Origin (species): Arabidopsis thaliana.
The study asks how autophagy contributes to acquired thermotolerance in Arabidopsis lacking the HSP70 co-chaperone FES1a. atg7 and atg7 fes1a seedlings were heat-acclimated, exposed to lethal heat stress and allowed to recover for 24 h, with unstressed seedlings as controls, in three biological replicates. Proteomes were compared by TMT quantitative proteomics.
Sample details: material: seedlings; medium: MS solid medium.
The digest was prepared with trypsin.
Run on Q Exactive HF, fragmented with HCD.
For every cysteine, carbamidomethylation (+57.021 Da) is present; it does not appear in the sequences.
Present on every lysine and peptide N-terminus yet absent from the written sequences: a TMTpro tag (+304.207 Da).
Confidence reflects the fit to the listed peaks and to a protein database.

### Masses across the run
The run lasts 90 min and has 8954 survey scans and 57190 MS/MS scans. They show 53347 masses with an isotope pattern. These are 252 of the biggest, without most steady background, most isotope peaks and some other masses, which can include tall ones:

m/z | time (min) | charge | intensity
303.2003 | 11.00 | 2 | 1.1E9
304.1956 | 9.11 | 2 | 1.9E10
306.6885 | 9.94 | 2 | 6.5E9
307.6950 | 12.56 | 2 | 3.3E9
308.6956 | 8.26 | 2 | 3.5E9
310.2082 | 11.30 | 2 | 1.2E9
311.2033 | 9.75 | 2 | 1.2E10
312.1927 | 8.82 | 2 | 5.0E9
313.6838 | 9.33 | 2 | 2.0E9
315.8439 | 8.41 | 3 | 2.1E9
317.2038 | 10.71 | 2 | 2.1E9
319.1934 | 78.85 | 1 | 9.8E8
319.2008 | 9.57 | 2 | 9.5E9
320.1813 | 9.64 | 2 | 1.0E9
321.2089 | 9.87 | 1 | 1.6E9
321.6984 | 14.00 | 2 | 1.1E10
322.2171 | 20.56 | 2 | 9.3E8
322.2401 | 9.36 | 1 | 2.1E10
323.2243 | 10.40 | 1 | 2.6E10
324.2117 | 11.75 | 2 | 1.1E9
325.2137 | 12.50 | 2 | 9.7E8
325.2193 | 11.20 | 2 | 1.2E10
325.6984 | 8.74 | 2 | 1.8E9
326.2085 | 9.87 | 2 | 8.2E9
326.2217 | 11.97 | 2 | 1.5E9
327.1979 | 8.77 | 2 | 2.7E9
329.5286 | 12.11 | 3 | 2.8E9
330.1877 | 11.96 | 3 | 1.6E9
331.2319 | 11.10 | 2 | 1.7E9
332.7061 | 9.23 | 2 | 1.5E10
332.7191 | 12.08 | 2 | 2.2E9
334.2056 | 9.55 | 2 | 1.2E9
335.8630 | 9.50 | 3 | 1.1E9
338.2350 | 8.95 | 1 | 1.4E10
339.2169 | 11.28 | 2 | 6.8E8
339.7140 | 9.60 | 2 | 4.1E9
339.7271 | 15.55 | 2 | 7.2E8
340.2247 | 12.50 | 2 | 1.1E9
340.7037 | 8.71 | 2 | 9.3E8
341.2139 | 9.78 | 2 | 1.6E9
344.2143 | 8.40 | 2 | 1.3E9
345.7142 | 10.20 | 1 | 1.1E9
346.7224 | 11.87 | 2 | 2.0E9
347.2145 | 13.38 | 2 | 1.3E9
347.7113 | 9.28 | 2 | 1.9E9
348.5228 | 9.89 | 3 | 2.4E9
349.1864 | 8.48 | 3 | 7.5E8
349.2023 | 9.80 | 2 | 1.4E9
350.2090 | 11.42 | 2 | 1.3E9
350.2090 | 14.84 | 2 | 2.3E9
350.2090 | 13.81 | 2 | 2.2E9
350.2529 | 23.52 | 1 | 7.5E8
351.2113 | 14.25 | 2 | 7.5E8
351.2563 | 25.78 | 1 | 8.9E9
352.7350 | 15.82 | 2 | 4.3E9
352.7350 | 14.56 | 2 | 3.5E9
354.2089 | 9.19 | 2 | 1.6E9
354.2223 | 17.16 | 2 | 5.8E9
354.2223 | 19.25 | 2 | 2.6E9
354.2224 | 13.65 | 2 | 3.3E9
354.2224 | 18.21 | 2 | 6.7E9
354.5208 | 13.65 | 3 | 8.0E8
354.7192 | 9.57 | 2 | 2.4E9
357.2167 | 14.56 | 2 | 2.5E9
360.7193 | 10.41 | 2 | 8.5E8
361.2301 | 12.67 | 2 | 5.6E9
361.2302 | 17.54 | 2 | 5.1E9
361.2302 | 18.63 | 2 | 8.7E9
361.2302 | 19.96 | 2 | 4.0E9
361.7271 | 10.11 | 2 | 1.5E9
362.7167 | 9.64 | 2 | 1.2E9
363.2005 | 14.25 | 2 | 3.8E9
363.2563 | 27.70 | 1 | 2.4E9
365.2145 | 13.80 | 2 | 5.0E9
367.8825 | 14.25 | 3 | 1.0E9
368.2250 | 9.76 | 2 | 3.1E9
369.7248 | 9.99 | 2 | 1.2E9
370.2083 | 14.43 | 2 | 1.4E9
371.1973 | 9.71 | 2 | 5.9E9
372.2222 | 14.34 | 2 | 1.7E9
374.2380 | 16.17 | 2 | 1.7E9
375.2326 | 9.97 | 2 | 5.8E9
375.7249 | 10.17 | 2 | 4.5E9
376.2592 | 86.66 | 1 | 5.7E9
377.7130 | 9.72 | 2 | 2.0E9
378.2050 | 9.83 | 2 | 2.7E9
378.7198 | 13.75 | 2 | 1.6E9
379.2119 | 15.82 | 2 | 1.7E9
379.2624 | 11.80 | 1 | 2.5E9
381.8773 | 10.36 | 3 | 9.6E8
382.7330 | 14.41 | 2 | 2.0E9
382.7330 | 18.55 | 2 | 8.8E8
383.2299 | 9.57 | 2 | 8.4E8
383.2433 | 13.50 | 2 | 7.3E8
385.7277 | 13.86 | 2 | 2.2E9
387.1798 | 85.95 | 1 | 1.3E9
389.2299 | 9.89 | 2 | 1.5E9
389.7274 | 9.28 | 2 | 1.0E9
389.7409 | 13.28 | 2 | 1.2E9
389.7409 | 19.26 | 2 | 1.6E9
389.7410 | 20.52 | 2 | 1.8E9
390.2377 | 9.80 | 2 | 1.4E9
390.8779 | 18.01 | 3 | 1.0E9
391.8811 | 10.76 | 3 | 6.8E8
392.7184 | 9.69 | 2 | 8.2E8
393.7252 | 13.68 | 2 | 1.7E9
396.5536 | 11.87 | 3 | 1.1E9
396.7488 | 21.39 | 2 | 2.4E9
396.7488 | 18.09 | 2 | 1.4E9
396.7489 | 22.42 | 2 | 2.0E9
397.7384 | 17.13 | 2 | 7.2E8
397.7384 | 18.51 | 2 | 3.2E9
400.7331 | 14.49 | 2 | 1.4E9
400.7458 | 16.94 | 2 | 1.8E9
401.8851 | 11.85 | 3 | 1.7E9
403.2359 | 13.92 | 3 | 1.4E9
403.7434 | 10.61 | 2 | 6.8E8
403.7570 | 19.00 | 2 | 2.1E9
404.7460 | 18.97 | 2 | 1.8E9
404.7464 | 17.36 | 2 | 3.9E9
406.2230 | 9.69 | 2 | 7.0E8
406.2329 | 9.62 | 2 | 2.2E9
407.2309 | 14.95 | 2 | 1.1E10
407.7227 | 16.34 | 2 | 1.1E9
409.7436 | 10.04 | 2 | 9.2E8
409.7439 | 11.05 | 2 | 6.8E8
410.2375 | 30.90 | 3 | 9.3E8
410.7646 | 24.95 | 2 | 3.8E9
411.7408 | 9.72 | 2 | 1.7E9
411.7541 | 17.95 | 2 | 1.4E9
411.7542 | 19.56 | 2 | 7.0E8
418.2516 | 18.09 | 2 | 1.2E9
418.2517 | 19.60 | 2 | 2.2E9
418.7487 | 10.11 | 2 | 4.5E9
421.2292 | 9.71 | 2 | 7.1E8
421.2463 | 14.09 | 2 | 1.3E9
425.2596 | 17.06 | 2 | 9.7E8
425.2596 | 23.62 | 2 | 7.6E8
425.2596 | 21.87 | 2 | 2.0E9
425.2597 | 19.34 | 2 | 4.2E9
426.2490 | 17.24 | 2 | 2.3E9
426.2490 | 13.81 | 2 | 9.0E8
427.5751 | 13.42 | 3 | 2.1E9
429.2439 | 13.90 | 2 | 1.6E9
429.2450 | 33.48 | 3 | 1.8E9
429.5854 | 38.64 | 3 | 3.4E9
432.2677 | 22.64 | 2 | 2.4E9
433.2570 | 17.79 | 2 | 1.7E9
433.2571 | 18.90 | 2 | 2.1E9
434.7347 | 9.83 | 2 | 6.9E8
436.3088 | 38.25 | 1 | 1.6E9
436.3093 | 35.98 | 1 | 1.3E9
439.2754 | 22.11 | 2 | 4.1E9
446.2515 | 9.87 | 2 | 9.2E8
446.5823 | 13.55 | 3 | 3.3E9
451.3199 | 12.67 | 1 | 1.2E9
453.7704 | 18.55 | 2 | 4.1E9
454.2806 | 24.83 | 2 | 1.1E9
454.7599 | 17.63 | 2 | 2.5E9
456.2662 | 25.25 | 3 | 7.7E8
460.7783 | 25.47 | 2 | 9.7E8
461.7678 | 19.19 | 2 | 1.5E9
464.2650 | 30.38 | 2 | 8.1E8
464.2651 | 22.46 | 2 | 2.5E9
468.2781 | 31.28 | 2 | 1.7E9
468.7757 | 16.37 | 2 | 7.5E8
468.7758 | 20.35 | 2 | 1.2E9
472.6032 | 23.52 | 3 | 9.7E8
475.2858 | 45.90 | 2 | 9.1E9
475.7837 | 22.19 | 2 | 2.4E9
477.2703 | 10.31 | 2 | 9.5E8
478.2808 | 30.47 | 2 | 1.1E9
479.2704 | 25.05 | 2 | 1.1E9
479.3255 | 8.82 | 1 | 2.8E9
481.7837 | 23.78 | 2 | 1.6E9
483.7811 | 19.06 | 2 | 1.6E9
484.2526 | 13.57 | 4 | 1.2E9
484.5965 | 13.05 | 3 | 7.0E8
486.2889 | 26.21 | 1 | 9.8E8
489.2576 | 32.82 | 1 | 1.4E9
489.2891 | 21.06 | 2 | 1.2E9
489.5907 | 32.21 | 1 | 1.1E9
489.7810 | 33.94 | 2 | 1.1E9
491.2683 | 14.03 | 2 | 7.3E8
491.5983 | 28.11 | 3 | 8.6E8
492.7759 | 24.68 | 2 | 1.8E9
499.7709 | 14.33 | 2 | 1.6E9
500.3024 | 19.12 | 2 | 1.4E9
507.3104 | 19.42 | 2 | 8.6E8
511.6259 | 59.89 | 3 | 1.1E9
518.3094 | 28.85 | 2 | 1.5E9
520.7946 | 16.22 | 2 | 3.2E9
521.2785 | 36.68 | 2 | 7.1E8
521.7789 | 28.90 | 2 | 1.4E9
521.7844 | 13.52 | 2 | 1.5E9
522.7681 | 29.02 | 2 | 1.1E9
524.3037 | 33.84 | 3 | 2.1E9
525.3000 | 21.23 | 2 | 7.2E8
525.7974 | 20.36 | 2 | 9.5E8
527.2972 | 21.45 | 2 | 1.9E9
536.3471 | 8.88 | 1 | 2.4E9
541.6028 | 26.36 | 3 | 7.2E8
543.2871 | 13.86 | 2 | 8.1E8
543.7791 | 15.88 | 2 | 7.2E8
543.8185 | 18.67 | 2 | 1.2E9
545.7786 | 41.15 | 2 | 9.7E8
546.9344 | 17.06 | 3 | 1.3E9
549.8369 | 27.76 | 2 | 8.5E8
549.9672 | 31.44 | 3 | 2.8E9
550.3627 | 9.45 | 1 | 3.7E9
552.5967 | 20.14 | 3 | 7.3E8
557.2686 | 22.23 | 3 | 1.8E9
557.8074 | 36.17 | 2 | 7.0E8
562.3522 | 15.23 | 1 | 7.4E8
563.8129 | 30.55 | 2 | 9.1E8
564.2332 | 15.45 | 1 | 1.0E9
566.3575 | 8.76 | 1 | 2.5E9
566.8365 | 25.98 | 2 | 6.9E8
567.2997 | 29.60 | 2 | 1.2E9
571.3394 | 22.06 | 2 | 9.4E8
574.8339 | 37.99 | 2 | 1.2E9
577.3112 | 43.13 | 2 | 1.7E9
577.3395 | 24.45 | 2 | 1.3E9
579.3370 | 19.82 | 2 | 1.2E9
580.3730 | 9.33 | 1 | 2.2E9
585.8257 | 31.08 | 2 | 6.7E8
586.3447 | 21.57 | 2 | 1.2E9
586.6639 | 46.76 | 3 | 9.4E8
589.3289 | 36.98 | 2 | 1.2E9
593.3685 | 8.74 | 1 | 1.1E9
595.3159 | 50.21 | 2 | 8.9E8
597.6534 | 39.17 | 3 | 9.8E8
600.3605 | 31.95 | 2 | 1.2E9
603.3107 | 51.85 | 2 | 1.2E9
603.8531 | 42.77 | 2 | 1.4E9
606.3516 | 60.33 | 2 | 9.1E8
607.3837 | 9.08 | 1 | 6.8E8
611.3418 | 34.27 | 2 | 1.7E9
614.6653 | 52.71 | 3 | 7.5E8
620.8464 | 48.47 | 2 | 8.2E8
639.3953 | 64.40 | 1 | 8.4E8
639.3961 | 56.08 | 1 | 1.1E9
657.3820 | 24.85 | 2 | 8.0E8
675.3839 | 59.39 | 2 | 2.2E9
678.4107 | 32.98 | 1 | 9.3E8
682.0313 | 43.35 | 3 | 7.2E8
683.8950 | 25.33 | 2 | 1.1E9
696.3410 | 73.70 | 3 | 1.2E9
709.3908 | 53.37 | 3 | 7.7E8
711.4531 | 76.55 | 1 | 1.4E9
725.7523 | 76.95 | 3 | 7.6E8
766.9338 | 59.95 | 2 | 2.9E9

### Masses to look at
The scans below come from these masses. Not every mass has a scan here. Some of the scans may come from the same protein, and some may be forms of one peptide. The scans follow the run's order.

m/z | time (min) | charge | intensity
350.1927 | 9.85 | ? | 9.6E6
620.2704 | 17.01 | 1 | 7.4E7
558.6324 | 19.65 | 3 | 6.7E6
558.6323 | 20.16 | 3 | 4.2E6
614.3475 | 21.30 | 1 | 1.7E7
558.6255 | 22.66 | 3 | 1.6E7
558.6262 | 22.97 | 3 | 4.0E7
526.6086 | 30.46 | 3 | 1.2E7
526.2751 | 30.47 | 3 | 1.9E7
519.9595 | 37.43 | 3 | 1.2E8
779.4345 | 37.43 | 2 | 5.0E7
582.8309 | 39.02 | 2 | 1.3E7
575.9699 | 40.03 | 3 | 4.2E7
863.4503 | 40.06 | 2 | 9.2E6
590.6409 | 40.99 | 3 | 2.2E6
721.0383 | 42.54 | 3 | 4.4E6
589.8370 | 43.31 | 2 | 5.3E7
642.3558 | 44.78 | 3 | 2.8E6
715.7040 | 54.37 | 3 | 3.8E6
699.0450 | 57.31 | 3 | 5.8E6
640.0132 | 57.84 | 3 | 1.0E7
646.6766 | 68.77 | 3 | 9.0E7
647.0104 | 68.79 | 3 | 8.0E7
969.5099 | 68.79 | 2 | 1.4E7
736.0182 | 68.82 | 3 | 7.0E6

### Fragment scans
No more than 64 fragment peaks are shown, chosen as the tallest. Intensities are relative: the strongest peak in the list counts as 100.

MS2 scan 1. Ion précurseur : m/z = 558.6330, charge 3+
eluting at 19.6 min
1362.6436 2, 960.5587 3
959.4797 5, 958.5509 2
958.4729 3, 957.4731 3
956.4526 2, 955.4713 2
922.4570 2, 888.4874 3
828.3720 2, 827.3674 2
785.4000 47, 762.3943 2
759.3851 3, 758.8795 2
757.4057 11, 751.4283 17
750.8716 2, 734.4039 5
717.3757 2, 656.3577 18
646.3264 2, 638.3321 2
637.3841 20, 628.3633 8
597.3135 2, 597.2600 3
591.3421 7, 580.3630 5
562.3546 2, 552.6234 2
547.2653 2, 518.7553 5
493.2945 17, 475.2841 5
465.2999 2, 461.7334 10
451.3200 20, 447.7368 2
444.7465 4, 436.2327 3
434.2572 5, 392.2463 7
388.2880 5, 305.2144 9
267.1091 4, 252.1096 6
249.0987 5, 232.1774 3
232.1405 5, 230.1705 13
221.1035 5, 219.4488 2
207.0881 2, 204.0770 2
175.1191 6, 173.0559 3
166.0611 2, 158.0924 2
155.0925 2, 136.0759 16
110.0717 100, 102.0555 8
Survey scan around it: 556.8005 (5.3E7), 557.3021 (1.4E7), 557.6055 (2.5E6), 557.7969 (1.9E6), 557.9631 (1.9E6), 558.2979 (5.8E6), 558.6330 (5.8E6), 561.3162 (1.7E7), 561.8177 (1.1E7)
Interpreted peaks: 451.3200 y1+ +K, 580.3630 y2+ +E, 637.3841 y3+ +G, 751.4283 y4+ +N, 888.4874 y5+ +H, 444.7465 y5++, 392.2463 b1+ +S, 493.2945 b2+ +T, 656.3577 b3+ +Y, 785.4000 b4+ +E, 922.4570 b5+ +H, 461.7334 b5++, 518.7553 b6++ +N, 547.2653 b7++ +G, 562.3546 y2-H2O+, 734.4039 y4-NH3+, 436.2327 y5-NH3++, 475.2841 b2-H2O+, 465.2999 a2+, 628.3633 a3+, 757.4057 a4+, 552.6234 precursor-NH3+++, 249.0987 int(EH-H2O), 252.1096 int(HN), 267.1091 int(EH), 102.0555 E immonium, 110.0717 H immonium, 136.0759 Y immonium, 305.2144 tag ion
Suggested sequence: STYEHNGEK picked at isotope +1
Certainty: very high
From: Aminopeptidase M1 (APM1, Q8VZH2)

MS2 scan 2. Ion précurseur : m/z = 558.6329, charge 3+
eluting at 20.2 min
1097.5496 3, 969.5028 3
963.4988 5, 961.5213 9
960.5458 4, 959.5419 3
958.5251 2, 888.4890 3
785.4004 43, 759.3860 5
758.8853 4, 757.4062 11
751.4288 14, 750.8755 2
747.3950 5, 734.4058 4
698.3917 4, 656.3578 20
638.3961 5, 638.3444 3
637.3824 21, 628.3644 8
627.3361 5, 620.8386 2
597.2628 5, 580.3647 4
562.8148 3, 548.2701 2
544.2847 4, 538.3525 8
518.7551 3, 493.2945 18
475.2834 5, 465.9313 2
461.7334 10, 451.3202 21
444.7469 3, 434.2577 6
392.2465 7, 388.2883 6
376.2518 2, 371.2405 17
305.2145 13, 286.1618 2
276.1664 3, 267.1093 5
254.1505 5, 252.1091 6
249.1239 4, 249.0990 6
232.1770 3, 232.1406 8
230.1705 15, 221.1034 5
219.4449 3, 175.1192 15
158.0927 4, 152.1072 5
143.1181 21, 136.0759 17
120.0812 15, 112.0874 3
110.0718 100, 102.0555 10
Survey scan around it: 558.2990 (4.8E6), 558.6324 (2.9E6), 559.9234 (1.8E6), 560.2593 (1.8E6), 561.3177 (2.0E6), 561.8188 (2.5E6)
Interpreted peaks: 451.3202 y1+ +K, 580.3647 y2+ +E, 637.3824 y3+ +G, 751.4288 y4+ +N, 888.4890 y5+ +H, 444.7469 y5++, 392.2465 b1+ +S, 493.2945 b2+ +T, 656.3578 b3+ +Y, 785.4004 b4+ +E, 461.7334 b5++ +H, 518.7551 b6++ +N, 734.4058 y4-NH3+, 475.2834 b2-H2O+, 638.3444 b3-H2O+, 628.3644 a3+, 757.4062 a4+, 249.0990 int(EH-H2O), 252.1091 int(HN), 267.1093 int(EH), 102.0555 E immonium, 110.0718 H immonium, 136.0759 Y immonium, 305.2145 tag ion
Suggested sequence: STYEHNGEK picked at isotope +1
Certainty: very high
From: Aminopeptidase M1 (APM1, Q8VZH2)

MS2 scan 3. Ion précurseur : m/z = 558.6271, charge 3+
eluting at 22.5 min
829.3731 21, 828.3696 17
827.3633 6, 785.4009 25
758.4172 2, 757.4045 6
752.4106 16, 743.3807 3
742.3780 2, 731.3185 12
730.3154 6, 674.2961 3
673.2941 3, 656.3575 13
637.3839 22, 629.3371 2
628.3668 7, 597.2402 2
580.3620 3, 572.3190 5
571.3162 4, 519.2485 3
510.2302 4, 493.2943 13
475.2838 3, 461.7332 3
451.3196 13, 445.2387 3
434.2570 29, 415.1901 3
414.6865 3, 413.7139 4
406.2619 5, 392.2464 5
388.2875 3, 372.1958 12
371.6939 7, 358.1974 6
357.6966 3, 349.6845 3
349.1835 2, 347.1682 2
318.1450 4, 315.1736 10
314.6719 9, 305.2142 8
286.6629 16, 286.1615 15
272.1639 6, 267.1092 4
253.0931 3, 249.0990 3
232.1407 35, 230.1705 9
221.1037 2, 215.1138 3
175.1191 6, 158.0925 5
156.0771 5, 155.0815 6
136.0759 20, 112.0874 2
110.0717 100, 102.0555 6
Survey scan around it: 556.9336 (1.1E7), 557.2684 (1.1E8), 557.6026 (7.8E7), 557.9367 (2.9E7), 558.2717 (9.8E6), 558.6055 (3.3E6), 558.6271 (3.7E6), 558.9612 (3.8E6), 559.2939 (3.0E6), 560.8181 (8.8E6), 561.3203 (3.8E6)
Interpreted peaks: 451.3196 y1+ +K, 580.3620 y2+ +E, 637.3839 y3+ +G, 752.4106 y4+ +N(deam), 445.2387 y5++ +H, 392.2464 b1+ +S, 493.2943 b2+ +T, 656.3575 b3+ +Y, 785.4009 b4+ +E, 461.7332 b5++ +H, 519.2485 b6++ +N(deam), 475.2838 b2-H2O+, 628.3668 a3+, 757.4045 a4+, 249.0990 int(EH-H2O), 253.0931 int(HN(deam)), 267.1092 int(EH), 102.0555 E immonium, 110.0717 H immonium, 136.0759 Y immonium, 305.2142 tag ion
Suggested sequence: STYEHN(deam)GEK
Certainty: very high
From: Aminopeptidase M1 (APM1, Q8VZH2)

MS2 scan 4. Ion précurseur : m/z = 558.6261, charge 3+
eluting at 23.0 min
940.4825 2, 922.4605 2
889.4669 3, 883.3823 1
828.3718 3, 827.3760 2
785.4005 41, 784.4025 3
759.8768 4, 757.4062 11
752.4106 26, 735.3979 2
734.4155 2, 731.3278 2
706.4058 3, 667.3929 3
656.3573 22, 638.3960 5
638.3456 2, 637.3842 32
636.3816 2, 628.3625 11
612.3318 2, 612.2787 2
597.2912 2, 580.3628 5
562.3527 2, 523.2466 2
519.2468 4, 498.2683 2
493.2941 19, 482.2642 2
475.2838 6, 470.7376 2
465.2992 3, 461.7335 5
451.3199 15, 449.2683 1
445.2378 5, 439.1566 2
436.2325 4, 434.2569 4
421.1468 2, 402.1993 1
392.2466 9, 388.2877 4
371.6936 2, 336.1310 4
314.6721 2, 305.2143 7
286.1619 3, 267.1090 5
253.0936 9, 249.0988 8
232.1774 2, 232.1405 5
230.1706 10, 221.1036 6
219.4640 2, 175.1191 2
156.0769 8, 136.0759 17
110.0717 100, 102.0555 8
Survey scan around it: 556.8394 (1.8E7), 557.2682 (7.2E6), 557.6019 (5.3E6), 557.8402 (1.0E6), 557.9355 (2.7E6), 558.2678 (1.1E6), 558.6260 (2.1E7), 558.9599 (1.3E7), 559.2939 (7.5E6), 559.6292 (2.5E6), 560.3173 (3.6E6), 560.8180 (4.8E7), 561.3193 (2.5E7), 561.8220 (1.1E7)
The same precursor as scan 3. Recurring here: that scan's b4+, b5++, b6++, y1+, y2+, y3+, y4+ and y5++.
Interpreted peaks: 451.3199 y1+ +K, 580.3628 y2+ +E, 637.3842 y3+ +G, 752.4106 y4+ +N(deam), 889.4669 y5+ +H, 445.2378 y5++, 392.2466 b1+ +S, 493.2941 b2+ +T, 656.3573 b3+ +Y, 785.4005 b4+ +E, 922.4605 b5+ +H, 461.7335 b5++, 519.2468 b6++ +N(deam), 612.2787 b8++ +GE, 562.3527 y2-H2O+, 436.2325 y5-H2O++, 475.2838 b2-H2O+, 638.3456 b3-H2O+, 465.2992 a2+, 628.3625 a3+, 757.4062 a4+, 249.0988 int(EH-H2O), 253.0936 int(HN(deam)), 267.1090 int(EH), 439.1566 int(EHN(deam)G), 102.0555 E immonium, 110.0717 H immonium, 136.0759 Y immonium, 305.2143 tag ion
Suggested sequence: STYEHN(deam)GEK
Certainty: very high
From: Aminopeptidase M1 (APM1, Q8VZH2)

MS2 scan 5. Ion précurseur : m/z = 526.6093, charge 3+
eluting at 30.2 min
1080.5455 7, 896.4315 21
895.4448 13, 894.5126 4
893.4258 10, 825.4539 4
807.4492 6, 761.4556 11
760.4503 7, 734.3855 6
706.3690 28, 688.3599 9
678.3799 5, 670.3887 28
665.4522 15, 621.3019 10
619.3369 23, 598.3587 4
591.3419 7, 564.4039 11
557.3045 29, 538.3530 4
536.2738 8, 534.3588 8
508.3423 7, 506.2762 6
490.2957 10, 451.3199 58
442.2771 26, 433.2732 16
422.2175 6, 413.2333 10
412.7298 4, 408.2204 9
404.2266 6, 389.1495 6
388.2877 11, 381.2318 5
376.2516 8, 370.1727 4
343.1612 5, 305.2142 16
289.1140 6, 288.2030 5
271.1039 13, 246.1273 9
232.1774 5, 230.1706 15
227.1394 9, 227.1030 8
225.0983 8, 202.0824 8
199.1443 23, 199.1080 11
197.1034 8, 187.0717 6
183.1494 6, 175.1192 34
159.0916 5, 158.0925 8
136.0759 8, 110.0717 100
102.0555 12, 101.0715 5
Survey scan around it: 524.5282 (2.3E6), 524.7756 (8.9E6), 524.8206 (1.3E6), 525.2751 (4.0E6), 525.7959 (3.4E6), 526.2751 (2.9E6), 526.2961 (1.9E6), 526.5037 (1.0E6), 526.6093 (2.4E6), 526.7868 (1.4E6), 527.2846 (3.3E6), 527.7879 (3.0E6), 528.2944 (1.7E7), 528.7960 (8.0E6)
Interpreted peaks: 175.1192 y1+ +R, 288.2030 y2+ +L, 506.2762 y4+ +AM(ox), 621.3019 y5+ +D, 734.3855 y6+ +L, 433.2732 b1+ +Q, 490.2957 b2+ +G, 619.3369 b3+ +E, 706.3690 b4+ +S, 422.2175 b5++ +H, 536.2738 b7++ +LD, 158.0925 y1-NH3+, 442.2771 y4-CH4SO+, 557.3045 y5-CH4SO+, 670.3887 y6-CH4SO+, 807.4492 y7-CH4SO+, 1080.5455 y10-CH4SO+, 688.3599 b4-H2O+, 591.3419 a3+, 101.0715 Q immonium, 102.0555 E immonium, 110.0717 H immonium, 305.2142 tag ion
Suggested sequence: QGESHLDAM(ox)LR picked at isotope +1
Certainty: very high
From: Aminopeptidase M1 (APM1, Q8VZH2)

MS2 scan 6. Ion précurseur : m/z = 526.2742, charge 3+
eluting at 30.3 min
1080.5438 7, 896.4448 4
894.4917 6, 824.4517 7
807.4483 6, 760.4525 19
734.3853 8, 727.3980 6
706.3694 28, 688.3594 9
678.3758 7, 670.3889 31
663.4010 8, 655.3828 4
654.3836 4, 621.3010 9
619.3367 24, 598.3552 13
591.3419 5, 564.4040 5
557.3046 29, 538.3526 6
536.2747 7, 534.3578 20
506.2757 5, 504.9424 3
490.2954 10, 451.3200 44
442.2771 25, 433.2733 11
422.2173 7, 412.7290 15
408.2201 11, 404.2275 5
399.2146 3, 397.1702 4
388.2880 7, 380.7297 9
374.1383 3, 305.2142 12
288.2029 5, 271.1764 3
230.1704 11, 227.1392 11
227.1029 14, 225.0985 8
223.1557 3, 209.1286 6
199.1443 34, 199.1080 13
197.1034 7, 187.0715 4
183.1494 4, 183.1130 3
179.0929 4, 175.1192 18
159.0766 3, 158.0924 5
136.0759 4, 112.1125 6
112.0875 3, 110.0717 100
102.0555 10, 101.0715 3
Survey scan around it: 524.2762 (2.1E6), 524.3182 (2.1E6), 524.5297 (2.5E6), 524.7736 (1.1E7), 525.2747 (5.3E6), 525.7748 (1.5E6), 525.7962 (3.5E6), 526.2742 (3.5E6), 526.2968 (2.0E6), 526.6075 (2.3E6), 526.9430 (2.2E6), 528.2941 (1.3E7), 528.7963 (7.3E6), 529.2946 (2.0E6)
Interpreted peaks: 175.1192 y1+ +R, 288.2029 y2+ +L, 506.2757 y4+ +AM(ox), 621.3010 y5+ +D, 734.3853 y6+ +L, 433.2733 b1+ +Q, 490.2954 b2+ +G, 619.3367 b3+ +E, 706.3694 b4+ +S, 422.2173 b5++ +H, 536.2747 b7++ +LD, 158.0924 y1-NH3+, 271.1764 y2-NH3+, 442.2771 y4-CH4SO+, 557.3046 y5-CH4SO+, 670.3889 y6-CH4SO+, 807.4483 y7-CH4SO+, 1080.5438 y10-CH4SO+, 688.3594 b4-H2O+, 591.3419 a3+, 678.3758 a4+, 504.9424 precursor-CH4SO+++, 101.0715 Q immonium, 102.0555 E immonium, 110.0717 H immonium, 112.0875 R-NH3 immonium, 305.2142 tag ion
Suggested sequence: QGESHLDAM(ox)LR
Certainty: very high
From: Aminopeptidase M1 (APM1, Q8VZH2)

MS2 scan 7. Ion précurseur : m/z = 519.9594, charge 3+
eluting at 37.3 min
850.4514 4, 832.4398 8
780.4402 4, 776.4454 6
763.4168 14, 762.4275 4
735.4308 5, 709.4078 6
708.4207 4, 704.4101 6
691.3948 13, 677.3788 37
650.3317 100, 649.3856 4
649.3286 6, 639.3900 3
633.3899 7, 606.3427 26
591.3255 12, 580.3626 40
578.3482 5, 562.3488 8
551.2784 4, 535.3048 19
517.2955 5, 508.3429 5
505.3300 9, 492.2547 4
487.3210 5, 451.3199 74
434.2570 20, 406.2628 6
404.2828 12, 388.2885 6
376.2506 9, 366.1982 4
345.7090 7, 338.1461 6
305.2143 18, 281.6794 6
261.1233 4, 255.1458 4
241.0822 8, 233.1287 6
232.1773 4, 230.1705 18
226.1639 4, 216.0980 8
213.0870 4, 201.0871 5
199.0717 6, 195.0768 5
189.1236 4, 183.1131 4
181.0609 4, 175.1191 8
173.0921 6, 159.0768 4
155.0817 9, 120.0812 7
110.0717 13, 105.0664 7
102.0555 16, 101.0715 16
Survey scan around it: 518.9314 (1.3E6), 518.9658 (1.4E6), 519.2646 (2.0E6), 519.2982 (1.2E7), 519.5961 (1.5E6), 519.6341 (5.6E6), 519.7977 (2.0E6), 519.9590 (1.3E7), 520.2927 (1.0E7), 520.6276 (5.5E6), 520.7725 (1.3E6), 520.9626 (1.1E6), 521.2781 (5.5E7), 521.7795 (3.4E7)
Interpreted peaks: 451.3199 y1+ +K, 226.1639 y1++, 580.3626 y2+ +E, 708.4207 y3+ +Q, 434.2570 b1+ +E, 535.3048 b2+ +T, 650.3317 b3+ +D, 763.4168 b4+ +L, 850.4514 b5+ +S, 562.3488 y2-H2O+, 281.6794 y2-H2O++, 691.3948 y3-NH3+, 345.7090 y3-H2O++, 517.2955 b2-H2O+, 832.4398 b5-H2O+, 406.2628 a1+, 216.0980 int(SQ), 101.0715 Q immonium, 102.0555 E immonium, 305.2143 tag ion
Suggested sequence: ETDLSQEK
Certainty: very high
From: Aminopeptidase M1 (APM1, Q8VZH2)

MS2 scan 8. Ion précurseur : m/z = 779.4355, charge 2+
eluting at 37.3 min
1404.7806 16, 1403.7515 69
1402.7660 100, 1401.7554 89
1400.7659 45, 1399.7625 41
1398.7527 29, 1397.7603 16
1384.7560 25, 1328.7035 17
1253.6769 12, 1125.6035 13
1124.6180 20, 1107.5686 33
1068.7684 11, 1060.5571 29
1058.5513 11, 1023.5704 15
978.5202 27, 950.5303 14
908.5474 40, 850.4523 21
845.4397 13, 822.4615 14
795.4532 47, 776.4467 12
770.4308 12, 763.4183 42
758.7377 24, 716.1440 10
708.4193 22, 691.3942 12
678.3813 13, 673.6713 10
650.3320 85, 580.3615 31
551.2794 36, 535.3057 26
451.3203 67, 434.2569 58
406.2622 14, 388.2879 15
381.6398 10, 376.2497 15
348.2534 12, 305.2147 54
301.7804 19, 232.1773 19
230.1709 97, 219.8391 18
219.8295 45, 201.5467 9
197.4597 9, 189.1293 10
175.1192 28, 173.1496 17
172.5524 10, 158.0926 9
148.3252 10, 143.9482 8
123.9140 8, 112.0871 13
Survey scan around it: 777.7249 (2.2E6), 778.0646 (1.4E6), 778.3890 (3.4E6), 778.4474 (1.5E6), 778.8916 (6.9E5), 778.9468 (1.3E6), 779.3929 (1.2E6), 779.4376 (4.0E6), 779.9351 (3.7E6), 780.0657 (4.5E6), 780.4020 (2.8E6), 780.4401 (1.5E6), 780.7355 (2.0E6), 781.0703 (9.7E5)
Same neutral mass as scan 7, in a different charge state and at about the same time. Recurring here: scan 7's b1+, b2+, b3+, b4+, b5+, y1+, y2+ and y3+.
Interpreted peaks: 451.3203 y1+ +K, 580.3615 y2+ +E, 708.4193 y3+ +Q, 795.4532 y4+ +S, 908.5474 y5+ +L, 1023.5704 y6+ +D, 1124.6180 y7+ +T, 434.2569 b1+ +E, 535.3057 b2+ +T, 650.3320 b3+ +D, 763.4183 b4+ +L, 850.4523 b5+ +S, 978.5202 b6+ +Q, 1107.5686 b7+ +E, 691.3942 y3-NH3+, 406.2622 a1+, 770.4308 precursor-H2O++, 305.2147 tag ion
Suggested sequence: ETDLSQEK
Certainty: very high
From: Aminopeptidase M1 (APM1, Q8VZH2)

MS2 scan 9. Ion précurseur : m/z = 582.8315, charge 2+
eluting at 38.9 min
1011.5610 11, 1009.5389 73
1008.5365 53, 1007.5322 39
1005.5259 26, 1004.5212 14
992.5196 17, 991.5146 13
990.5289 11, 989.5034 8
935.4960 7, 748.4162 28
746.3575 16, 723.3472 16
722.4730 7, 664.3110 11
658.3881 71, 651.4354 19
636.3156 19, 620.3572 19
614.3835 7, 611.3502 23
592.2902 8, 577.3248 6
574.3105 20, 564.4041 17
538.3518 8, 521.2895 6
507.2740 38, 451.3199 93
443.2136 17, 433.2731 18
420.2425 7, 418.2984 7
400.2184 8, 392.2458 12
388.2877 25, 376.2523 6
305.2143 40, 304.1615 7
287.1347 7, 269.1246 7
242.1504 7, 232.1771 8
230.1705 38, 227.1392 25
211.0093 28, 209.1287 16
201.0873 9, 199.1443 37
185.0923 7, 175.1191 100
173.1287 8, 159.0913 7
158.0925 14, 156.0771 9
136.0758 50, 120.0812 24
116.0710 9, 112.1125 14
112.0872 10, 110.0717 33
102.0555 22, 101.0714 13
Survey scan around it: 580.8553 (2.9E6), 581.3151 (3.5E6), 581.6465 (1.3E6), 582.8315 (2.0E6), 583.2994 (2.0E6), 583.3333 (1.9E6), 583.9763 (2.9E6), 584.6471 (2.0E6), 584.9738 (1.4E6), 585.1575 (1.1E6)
Interpreted peaks: 175.1191 y1+ +R, 304.1615 y2+ +E, 392.2458 b1+ +S, 521.2895 b2+ +E, 620.3572 b3+ +V, 748.4162 b4+ +Q, 158.0925 y1-NH3+, 287.1347 y2-NH3+, 400.2184 y3-NH3+, 101.0714 Q immonium, 102.0555 E immonium, 112.0872 R-NH3 immonium, 305.2143 tag ion
Suggested sequence: SEVQIER
Certainty: moderate
From: tRNA (guanine(26)-N(2))-dimethyltransferase (At3g56330, A0A7G2EY93), if the peptide is right

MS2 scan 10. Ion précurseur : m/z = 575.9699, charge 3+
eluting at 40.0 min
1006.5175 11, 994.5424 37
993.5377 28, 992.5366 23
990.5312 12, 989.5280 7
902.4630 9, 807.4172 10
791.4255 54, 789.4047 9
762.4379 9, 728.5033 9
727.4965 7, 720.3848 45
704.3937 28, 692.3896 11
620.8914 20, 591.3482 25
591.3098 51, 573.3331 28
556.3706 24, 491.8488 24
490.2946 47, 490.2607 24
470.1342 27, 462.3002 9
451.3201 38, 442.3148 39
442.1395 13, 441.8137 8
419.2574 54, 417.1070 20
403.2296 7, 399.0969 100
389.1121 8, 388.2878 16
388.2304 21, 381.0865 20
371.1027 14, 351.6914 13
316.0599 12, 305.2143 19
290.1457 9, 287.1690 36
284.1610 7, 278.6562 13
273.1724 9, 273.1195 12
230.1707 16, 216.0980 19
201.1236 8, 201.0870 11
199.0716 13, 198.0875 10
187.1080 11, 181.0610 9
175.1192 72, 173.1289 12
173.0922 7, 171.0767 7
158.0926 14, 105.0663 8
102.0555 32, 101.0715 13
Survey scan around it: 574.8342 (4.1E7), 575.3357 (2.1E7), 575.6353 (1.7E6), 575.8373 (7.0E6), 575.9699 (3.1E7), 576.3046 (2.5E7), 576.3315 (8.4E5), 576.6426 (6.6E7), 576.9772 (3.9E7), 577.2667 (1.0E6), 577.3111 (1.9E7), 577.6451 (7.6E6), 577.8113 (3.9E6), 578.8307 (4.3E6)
Interpreted peaks: 175.1192 y1+ +R, 290.1457 y2+ +D, 403.2296 y3+ +I, 490.2607 y4+ +S, 591.3098 y5+ +T, 704.3937 y6+ +L, 791.4255 y7+ +S, 1006.5175 y9+ +SQ, 419.2574 b1+ +N, 490.2946 b2+ +A, 591.3482 b3+ +T, 720.3848 b4+ +E, 807.4172 b5+ +S, 158.0926 y1-NH3+, 273.1195 y2-NH3+, 902.4630 y8-NH3+, 573.3331 b3-H2O+, 789.4047 b5-H2O+, 462.3002 a2+, 692.3896 a4+, 101.0715 Q immonium, 102.0555 E immonium, 305.2143 tag ion
Suggested sequence: NATESQSLTSIDR
Certainty: very high
From: Aminopeptidase M1 (APM1, Q8VZH2)

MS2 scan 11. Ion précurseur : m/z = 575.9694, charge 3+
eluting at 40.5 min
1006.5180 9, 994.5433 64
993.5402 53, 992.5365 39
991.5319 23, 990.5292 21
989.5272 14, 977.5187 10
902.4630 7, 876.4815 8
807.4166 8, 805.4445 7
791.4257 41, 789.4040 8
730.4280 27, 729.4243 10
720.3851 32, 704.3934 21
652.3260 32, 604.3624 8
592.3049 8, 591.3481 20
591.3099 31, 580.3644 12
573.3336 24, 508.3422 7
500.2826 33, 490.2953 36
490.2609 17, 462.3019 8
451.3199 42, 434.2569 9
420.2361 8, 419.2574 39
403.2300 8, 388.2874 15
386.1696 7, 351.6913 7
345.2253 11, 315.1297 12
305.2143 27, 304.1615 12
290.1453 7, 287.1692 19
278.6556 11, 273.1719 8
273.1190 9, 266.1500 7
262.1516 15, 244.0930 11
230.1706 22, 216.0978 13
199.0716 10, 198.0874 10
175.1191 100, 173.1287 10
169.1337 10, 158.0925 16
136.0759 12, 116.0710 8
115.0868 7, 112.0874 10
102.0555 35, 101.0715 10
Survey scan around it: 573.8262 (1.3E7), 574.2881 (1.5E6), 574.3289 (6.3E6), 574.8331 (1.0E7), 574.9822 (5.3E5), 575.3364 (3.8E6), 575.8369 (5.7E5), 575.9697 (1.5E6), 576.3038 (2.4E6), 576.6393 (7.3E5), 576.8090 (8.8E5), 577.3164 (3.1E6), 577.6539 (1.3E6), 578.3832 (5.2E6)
Same precursor as scan 10. Recurring here: that scan's y1+, y2+, y3+, y4+, y5+, y6+, y7+ and y9+.
Interpreted peaks: 175.1191 y1+ +R, 290.1453 y2+ +D, 403.2300 y3+ +I, 490.2609 y4+ +S, 591.3099 y5+ +T, 704.3934 y6+ +L, 791.4257 y7+ +S, 1006.5180 y9+ +SQ, 419.2574 b1+ +N, 490.2953 b2+ +A, 591.3481 b3+ +T, 720.3851 b4+ +E, 807.4166 b5+ +S, 158.0925 y1-NH3+, 273.1190 y2-NH3+, 902.4630 y8-NH3+, 573.3336 b3-H2O+, 789.4040 b5-H2O+, 462.3019 a2+, 101.0715 Q immonium, 102.0555 E immonium, 112.0874 R-NH3 immonium, 305.2143 tag ion
Suggested sequence: NATESQSLTSIDR
Certainty: very high
From: Aminopeptidase M1 (APM1, Q8VZH2)

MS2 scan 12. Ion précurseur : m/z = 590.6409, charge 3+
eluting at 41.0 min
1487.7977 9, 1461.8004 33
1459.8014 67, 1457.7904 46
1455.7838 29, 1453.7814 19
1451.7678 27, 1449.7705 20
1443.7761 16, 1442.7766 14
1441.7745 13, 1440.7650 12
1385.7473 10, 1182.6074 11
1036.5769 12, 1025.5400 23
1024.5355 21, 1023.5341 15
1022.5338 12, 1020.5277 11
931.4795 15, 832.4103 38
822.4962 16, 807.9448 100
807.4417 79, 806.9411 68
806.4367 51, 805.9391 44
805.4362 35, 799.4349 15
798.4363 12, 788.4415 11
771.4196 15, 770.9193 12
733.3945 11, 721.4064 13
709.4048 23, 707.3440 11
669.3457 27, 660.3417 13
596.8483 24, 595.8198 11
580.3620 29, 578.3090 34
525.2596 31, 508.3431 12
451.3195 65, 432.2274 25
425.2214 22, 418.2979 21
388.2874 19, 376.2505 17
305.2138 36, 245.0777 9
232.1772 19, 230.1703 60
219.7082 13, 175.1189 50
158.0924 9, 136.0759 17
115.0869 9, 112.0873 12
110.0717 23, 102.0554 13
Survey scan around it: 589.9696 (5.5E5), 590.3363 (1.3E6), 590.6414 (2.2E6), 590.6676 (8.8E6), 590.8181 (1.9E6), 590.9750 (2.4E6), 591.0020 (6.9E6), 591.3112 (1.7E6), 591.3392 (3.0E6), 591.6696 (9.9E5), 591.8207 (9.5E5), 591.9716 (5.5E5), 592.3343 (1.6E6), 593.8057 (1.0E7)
Interpreted peaks: 175.1189 y1+ +R, 578.3090 y4+ +FQQ, 707.3440 y5+ +E, 432.2274 y6++ +R, 525.2596 y8++ +AD, 418.2979 b1+ +I, 721.4064 b4+ +TSD, 158.0924 y1-NH3+, 102.0554 E immonium, 112.0873 R-NH3 immonium, 305.2138 tag ion
Suggested sequence: ITSDADREFQQR
Certainty: high
From: Protein kinase domain-containing protein (At5g14720, A0A384KAM9)

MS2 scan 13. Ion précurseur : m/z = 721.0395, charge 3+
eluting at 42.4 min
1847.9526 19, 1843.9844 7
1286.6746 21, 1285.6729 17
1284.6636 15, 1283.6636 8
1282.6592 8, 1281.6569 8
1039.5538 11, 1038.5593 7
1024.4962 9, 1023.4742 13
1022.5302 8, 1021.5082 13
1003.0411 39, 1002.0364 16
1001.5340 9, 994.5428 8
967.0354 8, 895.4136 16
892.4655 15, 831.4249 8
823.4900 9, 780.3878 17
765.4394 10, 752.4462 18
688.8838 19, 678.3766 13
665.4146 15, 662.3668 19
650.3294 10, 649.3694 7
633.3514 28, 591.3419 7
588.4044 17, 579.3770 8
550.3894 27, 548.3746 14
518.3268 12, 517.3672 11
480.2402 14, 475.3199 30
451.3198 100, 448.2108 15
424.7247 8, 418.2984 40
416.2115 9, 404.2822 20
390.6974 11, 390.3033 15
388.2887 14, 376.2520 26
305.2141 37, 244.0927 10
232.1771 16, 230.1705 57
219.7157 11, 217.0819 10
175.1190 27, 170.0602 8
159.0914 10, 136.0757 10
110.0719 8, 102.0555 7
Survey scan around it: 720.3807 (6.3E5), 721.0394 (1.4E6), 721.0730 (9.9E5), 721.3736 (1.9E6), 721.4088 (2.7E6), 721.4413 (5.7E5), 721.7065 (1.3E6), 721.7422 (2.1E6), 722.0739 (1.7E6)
Interpreted peaks: 451.3198 y1+ +K, 550.3894 y2+ +V, 665.4146 y3+ +D, 752.4462 y4+ +S, 823.4900 y5+ +A, 1039.5538 y7+ +SE, 404.2822 b1+ +V, 518.3268 b2+ +N, 633.3514 b3+ +D, 780.3878 b4+ +M(ox), 895.4136 b5+ +D, 1023.4742 b6+ +Q, 1022.5302 y7-NH3+, 102.0555 E immonium, 305.2141 tag ion
Suggested sequence: VNDM(ox)DQVSEASDVK
Certainty: very high
From: Putative DUF21 domain-containing protein At3g13070, chloroplastic (CBSDUFCH1, Q9LK65)

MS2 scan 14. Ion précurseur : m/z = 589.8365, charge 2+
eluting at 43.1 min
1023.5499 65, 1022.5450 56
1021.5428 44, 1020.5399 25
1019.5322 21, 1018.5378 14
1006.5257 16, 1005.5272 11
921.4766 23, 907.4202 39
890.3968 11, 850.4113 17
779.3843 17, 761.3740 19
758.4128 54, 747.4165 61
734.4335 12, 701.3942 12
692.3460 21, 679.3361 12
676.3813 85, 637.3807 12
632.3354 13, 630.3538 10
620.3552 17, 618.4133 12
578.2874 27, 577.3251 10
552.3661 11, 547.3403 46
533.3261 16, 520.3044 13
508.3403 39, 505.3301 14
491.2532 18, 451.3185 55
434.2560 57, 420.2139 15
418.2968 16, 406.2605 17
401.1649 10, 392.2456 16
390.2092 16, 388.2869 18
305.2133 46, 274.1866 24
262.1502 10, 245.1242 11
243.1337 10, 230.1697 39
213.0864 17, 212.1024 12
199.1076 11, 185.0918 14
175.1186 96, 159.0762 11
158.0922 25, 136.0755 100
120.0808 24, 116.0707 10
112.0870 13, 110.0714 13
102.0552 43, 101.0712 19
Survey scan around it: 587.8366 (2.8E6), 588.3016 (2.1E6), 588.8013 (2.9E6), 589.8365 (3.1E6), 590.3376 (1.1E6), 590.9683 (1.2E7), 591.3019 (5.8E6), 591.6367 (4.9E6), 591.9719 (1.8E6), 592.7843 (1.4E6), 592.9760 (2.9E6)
Interpreted peaks: 175.1186 y1+ +R, 262.1502 y2+ +S, 390.2092 y3+ +Q, 632.3354 y5+ +LE, 761.3740 y6+ +E, 418.2968 b1+ +L, 547.3403 b2+ +E, 158.0922 y1-NH3+, 245.1242 y2-NH3+, 101.0712 Q immonium, 102.0552 E immonium, 112.0870 R-NH3 immonium, 305.2133 tag ion
Suggested sequence: LELEQSR
Certainty: moderate
From: Aminopeptidase M1 (APM1, Q8VZH2), if the peptide is right
Further peaks fit a co-eluting peptide: EIEAIGGNTSASASR, charge 3, m/z 589.65; its peaks: 491.2532 y5+, 578.2874 y6+, 676.3813 b3+, 679.3361 y7+, 747.4165 b4+, 907.4202 y10+

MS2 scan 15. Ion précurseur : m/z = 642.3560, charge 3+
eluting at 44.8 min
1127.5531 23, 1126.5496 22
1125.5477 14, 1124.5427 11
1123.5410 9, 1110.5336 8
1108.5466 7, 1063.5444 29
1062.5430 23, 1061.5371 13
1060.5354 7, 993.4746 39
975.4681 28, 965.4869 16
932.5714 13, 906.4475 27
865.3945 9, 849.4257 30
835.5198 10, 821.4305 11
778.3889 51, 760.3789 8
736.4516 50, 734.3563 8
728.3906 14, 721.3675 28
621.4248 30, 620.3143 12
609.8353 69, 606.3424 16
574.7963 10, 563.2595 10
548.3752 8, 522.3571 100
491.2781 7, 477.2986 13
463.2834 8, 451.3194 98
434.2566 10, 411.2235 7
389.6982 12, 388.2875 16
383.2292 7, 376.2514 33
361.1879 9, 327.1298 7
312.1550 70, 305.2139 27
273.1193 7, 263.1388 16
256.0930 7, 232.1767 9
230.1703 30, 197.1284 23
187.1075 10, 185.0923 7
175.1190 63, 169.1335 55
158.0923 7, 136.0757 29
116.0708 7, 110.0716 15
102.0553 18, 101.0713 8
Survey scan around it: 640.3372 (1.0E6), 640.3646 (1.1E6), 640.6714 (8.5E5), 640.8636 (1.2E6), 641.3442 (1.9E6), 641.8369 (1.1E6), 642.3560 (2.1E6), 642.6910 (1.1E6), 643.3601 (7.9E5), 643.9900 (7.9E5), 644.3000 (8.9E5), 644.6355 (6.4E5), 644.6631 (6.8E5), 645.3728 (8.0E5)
Interpreted peaks: 451.3194 y1+ +K, 522.3571 y2+ +A, 621.4248 y3+ +V, 736.4516 y4+ +D, 835.5198 y5+ +V, 932.5714 y6+ +P, 376.2514 b1+ +A, 477.2986 b2+ +T, 606.3424 b3+ +E, 721.3675 b4+ +D, 778.3889 b5+ +G, 849.4257 b6+ +A, 906.4475 b7+ +G, 993.4746 b8+ +S, 760.3789 b5-H2O+, 975.4681 b8-H2O+, 821.4305 a6+, 965.4869 a8+, 169.1335 int(PV-CO), 185.0923 int(SP), 197.1284 int(PV), 273.1193 int(GAGS), 312.1550 int(PVD), 411.2235 int(PVDV), 102.0553 E immonium, 305.2139 tag ion
Suggested sequence: ATEDGAGSPVDVAK
Certainty: very high
From: Protein KAKU4 (KAKU4, Q949W6)

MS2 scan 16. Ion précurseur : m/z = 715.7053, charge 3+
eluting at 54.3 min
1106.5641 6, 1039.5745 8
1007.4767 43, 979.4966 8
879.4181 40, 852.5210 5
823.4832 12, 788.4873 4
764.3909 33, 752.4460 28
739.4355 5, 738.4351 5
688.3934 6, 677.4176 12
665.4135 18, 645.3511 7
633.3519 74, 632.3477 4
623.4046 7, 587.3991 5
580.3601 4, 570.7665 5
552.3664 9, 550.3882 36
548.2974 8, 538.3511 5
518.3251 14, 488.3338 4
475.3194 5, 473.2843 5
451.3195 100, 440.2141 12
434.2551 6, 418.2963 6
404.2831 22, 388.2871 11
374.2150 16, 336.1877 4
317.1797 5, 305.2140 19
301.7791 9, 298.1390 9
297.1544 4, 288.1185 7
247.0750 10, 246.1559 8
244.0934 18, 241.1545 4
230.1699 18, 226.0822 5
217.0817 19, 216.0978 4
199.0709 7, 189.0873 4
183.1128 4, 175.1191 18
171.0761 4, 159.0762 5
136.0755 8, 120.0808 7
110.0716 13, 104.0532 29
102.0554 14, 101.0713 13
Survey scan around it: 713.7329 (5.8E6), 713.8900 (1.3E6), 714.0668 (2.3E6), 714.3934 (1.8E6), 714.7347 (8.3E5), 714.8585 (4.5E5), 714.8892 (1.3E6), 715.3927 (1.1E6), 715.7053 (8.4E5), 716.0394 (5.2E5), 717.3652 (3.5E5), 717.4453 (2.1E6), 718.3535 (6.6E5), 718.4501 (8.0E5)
Compared with scan 13, the neutral mass is about 16.00 Da lighter. Shared peaks include scan 13's b1+, b2+, b3+, y1+, y2+, y3+, y4+ and y5+. Shifted by that mass: that scan's b4+ to 764.3909, b5+ to 879.4181, b6+ to 1007.4767.
Interpreted peaks: 451.3195 y1+ +K, 550.3882 y2+ +V, 665.4135 y3+ +D, 752.4460 y4+ +S, 823.4832 y5+ +A, 404.2831 b1+ +V, 518.3251 b2+ +N, 633.3519 b3+ +D, 764.3909 b4+ +M, 879.4181 b5+ +D, 1007.4767 b6+ +Q, 159.0762 int(AS), 189.0873 int(SE-CO), 199.0709 int(SE-H2O), 216.0978 int(DQ-CO), 217.0817 int(SE), 244.0934 int(DQ), 247.0750 int(DM), 288.1185 int(SEA), 101.0713 Q immonium, 102.0554 E immonium, 104.0532 M immonium, 305.2140 tag ion
Suggested sequence: VNDMDQVSEASDVK
Certainty: very high
From: Putative DUF21 domain-containing protein At3g13070, chloroplastic (CBSDUFCH1, Q9LK65)

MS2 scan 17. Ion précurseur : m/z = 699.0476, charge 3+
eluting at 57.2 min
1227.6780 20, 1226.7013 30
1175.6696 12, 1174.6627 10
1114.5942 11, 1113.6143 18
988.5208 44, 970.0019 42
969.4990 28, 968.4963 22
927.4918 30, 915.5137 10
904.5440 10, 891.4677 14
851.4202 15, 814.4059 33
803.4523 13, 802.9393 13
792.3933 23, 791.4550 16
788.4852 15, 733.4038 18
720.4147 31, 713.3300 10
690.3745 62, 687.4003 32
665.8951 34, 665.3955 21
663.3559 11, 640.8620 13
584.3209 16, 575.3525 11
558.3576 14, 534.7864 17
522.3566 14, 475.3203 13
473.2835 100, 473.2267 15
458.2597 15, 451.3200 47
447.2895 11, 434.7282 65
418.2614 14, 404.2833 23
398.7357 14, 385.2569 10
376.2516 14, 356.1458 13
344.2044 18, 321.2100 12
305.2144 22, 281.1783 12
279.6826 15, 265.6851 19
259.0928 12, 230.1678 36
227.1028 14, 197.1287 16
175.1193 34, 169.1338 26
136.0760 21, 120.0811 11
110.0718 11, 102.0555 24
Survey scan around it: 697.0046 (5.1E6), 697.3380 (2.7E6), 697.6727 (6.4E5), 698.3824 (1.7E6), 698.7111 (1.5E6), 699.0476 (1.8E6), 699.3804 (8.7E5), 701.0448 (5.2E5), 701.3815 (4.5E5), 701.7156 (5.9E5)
Interpreted peaks: 473.2267 y4+, 814.4059 y7+ +GQR, 927.4918 y8+ +L, 434.7282 b4++, 534.7864 b6++ +IS, 584.3209 b7++ +V, 640.8620 b8++ +L, 733.4038 b10++ +GQ, 259.0928 y2-H2O+, 851.4202 b4-NH3+, 802.9393 b11-NH3++, 102.0555 E immonium, 136.0760 Y immonium, 305.2144 tag ion
Suggested sequence: RYEDISVLGQRPVEE picked at isotope +1
Certainty: moderate
From: Cytochrome b-c1 complex subunit 9, mitochondrial (QCR9, Q9LXJ2), if the peptide is right

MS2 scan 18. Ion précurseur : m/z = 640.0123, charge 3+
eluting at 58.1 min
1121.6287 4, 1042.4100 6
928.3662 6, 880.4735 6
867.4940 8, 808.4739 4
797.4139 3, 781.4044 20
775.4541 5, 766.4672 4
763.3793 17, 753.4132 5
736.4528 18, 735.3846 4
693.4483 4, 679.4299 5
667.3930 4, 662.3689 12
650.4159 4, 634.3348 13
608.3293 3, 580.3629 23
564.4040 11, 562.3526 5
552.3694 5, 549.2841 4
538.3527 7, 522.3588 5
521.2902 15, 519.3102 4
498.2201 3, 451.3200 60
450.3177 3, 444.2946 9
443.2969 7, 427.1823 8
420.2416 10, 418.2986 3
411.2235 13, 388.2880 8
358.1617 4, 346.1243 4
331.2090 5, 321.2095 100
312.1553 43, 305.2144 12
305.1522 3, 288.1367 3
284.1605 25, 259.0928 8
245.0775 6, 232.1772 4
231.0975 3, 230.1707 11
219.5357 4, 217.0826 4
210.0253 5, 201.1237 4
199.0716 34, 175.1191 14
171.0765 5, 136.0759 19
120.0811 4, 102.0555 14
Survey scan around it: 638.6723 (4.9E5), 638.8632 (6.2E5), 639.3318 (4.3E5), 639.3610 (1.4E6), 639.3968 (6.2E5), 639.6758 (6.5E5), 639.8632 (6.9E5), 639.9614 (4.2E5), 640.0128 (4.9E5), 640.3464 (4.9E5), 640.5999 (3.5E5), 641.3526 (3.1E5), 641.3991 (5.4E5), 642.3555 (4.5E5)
Interpreted peaks: 451.3200 y1+ +K, 564.4040 y2+ +L, 693.4483 y3+ +E, 808.4739 y4+ +D, 521.2902 b2+ +SE, 781.4044 b4+ +PY, 880.4735 b5+ +V, 753.4132 a4+, 634.3348 precursor-NH3+++, 346.1243 int(TED), 358.1617 int(DEL), 102.0555 E immonium, 136.0759 Y immonium, 305.2144 tag ion
Suggested sequence: SEPYVTEDELK
Certainty: very high
From: Putative DUF21 domain-containing protein At3g13070, chloroplastic (CBSDUFCH1, Q9LK65) (or a close relative)

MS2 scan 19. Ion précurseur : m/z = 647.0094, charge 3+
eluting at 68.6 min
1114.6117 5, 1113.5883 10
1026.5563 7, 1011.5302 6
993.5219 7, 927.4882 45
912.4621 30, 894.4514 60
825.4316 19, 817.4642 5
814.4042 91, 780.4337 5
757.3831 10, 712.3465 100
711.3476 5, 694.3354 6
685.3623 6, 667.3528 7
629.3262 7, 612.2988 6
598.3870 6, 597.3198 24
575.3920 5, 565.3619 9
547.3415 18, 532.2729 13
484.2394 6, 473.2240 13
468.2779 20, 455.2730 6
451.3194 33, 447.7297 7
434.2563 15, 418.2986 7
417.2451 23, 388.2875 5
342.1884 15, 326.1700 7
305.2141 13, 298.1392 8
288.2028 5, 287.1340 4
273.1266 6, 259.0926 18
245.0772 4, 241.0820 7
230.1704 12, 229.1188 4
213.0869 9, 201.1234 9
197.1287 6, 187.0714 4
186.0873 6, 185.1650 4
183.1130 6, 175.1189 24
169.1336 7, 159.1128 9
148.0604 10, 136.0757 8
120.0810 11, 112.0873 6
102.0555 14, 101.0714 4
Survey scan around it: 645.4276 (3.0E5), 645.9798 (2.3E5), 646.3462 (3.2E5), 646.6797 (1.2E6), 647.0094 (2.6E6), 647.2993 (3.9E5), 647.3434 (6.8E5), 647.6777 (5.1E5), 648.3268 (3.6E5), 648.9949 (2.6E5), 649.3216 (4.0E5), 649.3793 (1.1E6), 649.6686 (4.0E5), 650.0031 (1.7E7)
Interpreted peaks: 148.0604 y1+ +E, 473.2240 y4+ +PVE, 629.3262 y5+ +R, 757.3831 y6+ +Q, 814.4042 y7+ +G, 927.4882 y8+ +L, 1026.5563 y9+ +V, 1113.5883 y10+ +S, 468.2779 b1+ +Y, 597.3198 b2+ +E, 712.3465 b3+ +D, 825.4316 b4+ +I, 912.4621 b5+ +S, 1011.5302 b6+ +V, 259.0926 y2-H2O+, 612.2988 y5-NH3+, 694.3354 b3-H2O+, 894.4514 b5-H2O+, 993.5219 b6-H2O+, 169.1336 int(PV-CO), 183.1130 int(IS-H2O), 186.0873 int(GQ), 197.1287 int(PV), 201.1234 int(IS), 229.1188 int(DI), 245.0772 int(ED), 326.1700 int(PVE), 342.1884 int(GQR), 455.2730 int(LGQR), 101.0714 Q immonium, 102.0555 E immonium, 112.0873 R-NH3 immonium, 136.0757 Y immonium, 305.2141 tag ion
Suggested sequence: YEDISVLGQRPVEE picked at isotope +1
Certainty: very high
From: Cytochrome b-c1 complex subunit 9, mitochondrial (QCR9, Q9LXJ2)

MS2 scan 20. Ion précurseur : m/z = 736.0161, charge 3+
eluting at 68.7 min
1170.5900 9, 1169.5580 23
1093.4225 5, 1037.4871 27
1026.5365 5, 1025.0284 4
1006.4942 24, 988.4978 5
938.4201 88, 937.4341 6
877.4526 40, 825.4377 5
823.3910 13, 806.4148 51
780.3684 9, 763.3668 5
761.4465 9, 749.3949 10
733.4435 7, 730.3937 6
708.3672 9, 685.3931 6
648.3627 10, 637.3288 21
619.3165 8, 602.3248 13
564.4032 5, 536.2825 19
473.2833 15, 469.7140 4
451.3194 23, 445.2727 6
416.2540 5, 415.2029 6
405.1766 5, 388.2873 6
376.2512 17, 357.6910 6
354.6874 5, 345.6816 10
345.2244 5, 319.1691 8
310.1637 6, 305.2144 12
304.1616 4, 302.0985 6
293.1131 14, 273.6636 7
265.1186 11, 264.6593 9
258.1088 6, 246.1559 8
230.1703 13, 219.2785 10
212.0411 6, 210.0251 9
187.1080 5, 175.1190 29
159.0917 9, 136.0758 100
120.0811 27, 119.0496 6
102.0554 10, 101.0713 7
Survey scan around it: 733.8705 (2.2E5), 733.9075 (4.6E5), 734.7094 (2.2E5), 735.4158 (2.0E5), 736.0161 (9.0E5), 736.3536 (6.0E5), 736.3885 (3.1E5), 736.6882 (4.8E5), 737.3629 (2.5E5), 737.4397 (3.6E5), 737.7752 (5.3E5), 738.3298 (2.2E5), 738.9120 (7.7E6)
Interpreted peaks: 175.1190 y1+ +R, 246.1559 y2+ +A, 345.2244 y3+ +V, 473.2833 y4+ +Q, 602.3248 y5+ +E, 749.3949 y6+ +F, 806.4148 y7+ +G, 877.4526 y8+ +A, 1006.4942 y9+ +E, 1169.5580 y10+ +Y, 376.2512 b1+ +A, 536.2825 b2+ +C, 637.3288 b3+ +T, 708.3672 b4+ +A, 823.3910 b5+ +D, 938.4201 b6+ +D, 1037.4871 b7+ +V, 619.3165 b3-H2O+, 258.1088 int(EQ), 265.1186 int(YE-CO), 293.1131 int(YE), 302.0985 int(ADD), 405.1766 int(FEQ), 101.0713 Q immonium, 102.0554 E immonium, 120.0811 F immonium, 136.0758 Y immonium, 305.2144 tag ion
Suggested sequence: ACTADDVYEAGFEQVAR
Certainty: very high
From: AT3g61540/F2A19_140 (F2A19.140, Q9M314)

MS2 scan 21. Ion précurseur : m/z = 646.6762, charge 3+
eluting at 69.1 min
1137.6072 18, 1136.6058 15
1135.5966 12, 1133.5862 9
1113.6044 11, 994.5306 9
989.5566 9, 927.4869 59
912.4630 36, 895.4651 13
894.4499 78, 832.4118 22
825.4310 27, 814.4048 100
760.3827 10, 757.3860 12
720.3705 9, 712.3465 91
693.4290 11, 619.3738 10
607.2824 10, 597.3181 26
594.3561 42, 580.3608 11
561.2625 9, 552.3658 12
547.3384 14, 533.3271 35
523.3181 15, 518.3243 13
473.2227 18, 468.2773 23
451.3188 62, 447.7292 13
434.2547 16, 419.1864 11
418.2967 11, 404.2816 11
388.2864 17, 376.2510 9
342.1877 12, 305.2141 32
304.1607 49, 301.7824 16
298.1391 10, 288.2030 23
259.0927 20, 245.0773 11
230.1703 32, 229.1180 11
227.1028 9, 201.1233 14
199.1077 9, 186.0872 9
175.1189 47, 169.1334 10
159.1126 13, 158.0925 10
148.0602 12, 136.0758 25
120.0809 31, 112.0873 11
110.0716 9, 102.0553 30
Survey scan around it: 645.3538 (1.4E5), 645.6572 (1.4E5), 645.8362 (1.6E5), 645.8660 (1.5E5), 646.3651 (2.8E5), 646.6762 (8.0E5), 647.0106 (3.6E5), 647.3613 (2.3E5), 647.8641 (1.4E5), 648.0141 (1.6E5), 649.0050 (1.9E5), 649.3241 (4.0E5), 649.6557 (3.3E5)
Interpreted peaks: 148.0602 y1+ +E, 473.2227 y4+ +PVE, 757.3860 y6+ +QR, 814.4048 y7+ +G, 927.4869 y8+ +L, 468.2773 b1+ +Y, 597.3181 b2+ +E, 712.3465 b3+ +D, 825.4310 b4+ +I, 912.4630 b5+ +S, 259.0927 y2-H2O+, 894.4499 b5-H2O+, 342.1877 int(GQR), 102.0553 E immonium, 112.0873 R-NH3 immonium, 136.0758 Y immonium, 305.2141 tag ion
Suggested sequence: YEDISVLGQRPVEE
Certainty: very high
From: Cytochrome b-c1 complex subunit 9, mitochondrial (QCR9, Q9LXJ2)

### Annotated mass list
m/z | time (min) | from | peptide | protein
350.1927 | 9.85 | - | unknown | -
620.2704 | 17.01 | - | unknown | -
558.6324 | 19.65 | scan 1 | STYEHNGEK picked at isotope +1 | APM1
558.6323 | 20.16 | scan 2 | STYEHNGEK picked at isotope +1 | APM1
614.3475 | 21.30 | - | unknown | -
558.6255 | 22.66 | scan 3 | STYEHN(deam)GEK | APM1
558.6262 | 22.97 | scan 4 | STYEHN(deam)GEK | APM1
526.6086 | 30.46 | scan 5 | QGESHLDAM(ox)LR picked at isotope +1 | APM1
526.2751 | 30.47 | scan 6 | QGESHLDAM(ox)LR | APM1
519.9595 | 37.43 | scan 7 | ETDLSQEK | APM1
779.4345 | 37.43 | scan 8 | ETDLSQEK | APM1
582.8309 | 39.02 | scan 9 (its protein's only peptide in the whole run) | SEVQIER (uncertain) | tRNA (guanine(26)-N(2))-dimethyltransferase (A0A7G2EY93), if the peptide is right (rests on one peptide)
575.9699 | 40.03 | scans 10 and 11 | NATESQSLTSIDR | APM1
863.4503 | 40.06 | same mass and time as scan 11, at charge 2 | NATESQSLTSIDR | APM1
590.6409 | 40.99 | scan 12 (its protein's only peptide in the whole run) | ITSDADREFQQR | Protein kinase domain-containing protein (A0A384KAM9) (rests on one peptide)
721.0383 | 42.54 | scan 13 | VNDM(ox)DQVSEASDVK | CBSDUFCH1
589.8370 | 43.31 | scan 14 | LELEQSR (uncertain) | APM1, if the peptide is right
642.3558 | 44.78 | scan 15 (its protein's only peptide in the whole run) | ATEDGAGSPVDVAK | KAKU4 (rests on one peptide)
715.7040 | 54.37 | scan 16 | VNDMDQVSEASDVK | CBSDUFCH1
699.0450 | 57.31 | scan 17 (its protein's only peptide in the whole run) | RYEDISVLGQRPVEE picked at isotope +1 (uncertain) | QCR9, if the peptide is right (rests on one peptide)
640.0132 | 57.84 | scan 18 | SEPYVTEDELK | CBSDUFCH1 (or a close relative)
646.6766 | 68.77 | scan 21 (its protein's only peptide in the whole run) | YEDISVLGQRPVEE | QCR9 (rests on one peptide)
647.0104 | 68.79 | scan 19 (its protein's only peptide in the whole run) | YEDISVLGQRPVEE picked at isotope +1 | QCR9 (rests on one peptide)
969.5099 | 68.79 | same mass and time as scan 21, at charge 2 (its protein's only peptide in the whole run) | YEDISVLGQRPVEE | QCR9 (rests on one peptide)
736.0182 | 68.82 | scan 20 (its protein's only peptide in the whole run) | ACTADDVYEAGFEQVAR | F2A19.140 (rests on one peptide)

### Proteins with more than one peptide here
- Scans 1, 2, 3, 4, 5, 6, 7, 8, 10 and 11: 4 peptides of Aminopeptidase M1 (APM1, Q8VZH2). These scans cover residues 121-129, 561-573, 656-666 and 734-741 of its 879 residues. Scan 14 may belong here too.
- Scans 13, 16 and 18: 2 peptides of Putative DUF21 domain-containing protein At3g13070, chloroplastic (CBSDUFCH1, Q9LK65). These scans cover residues 314-324 and 604-617 of its 661 residues. 1 of the peptides could also come from a close relative.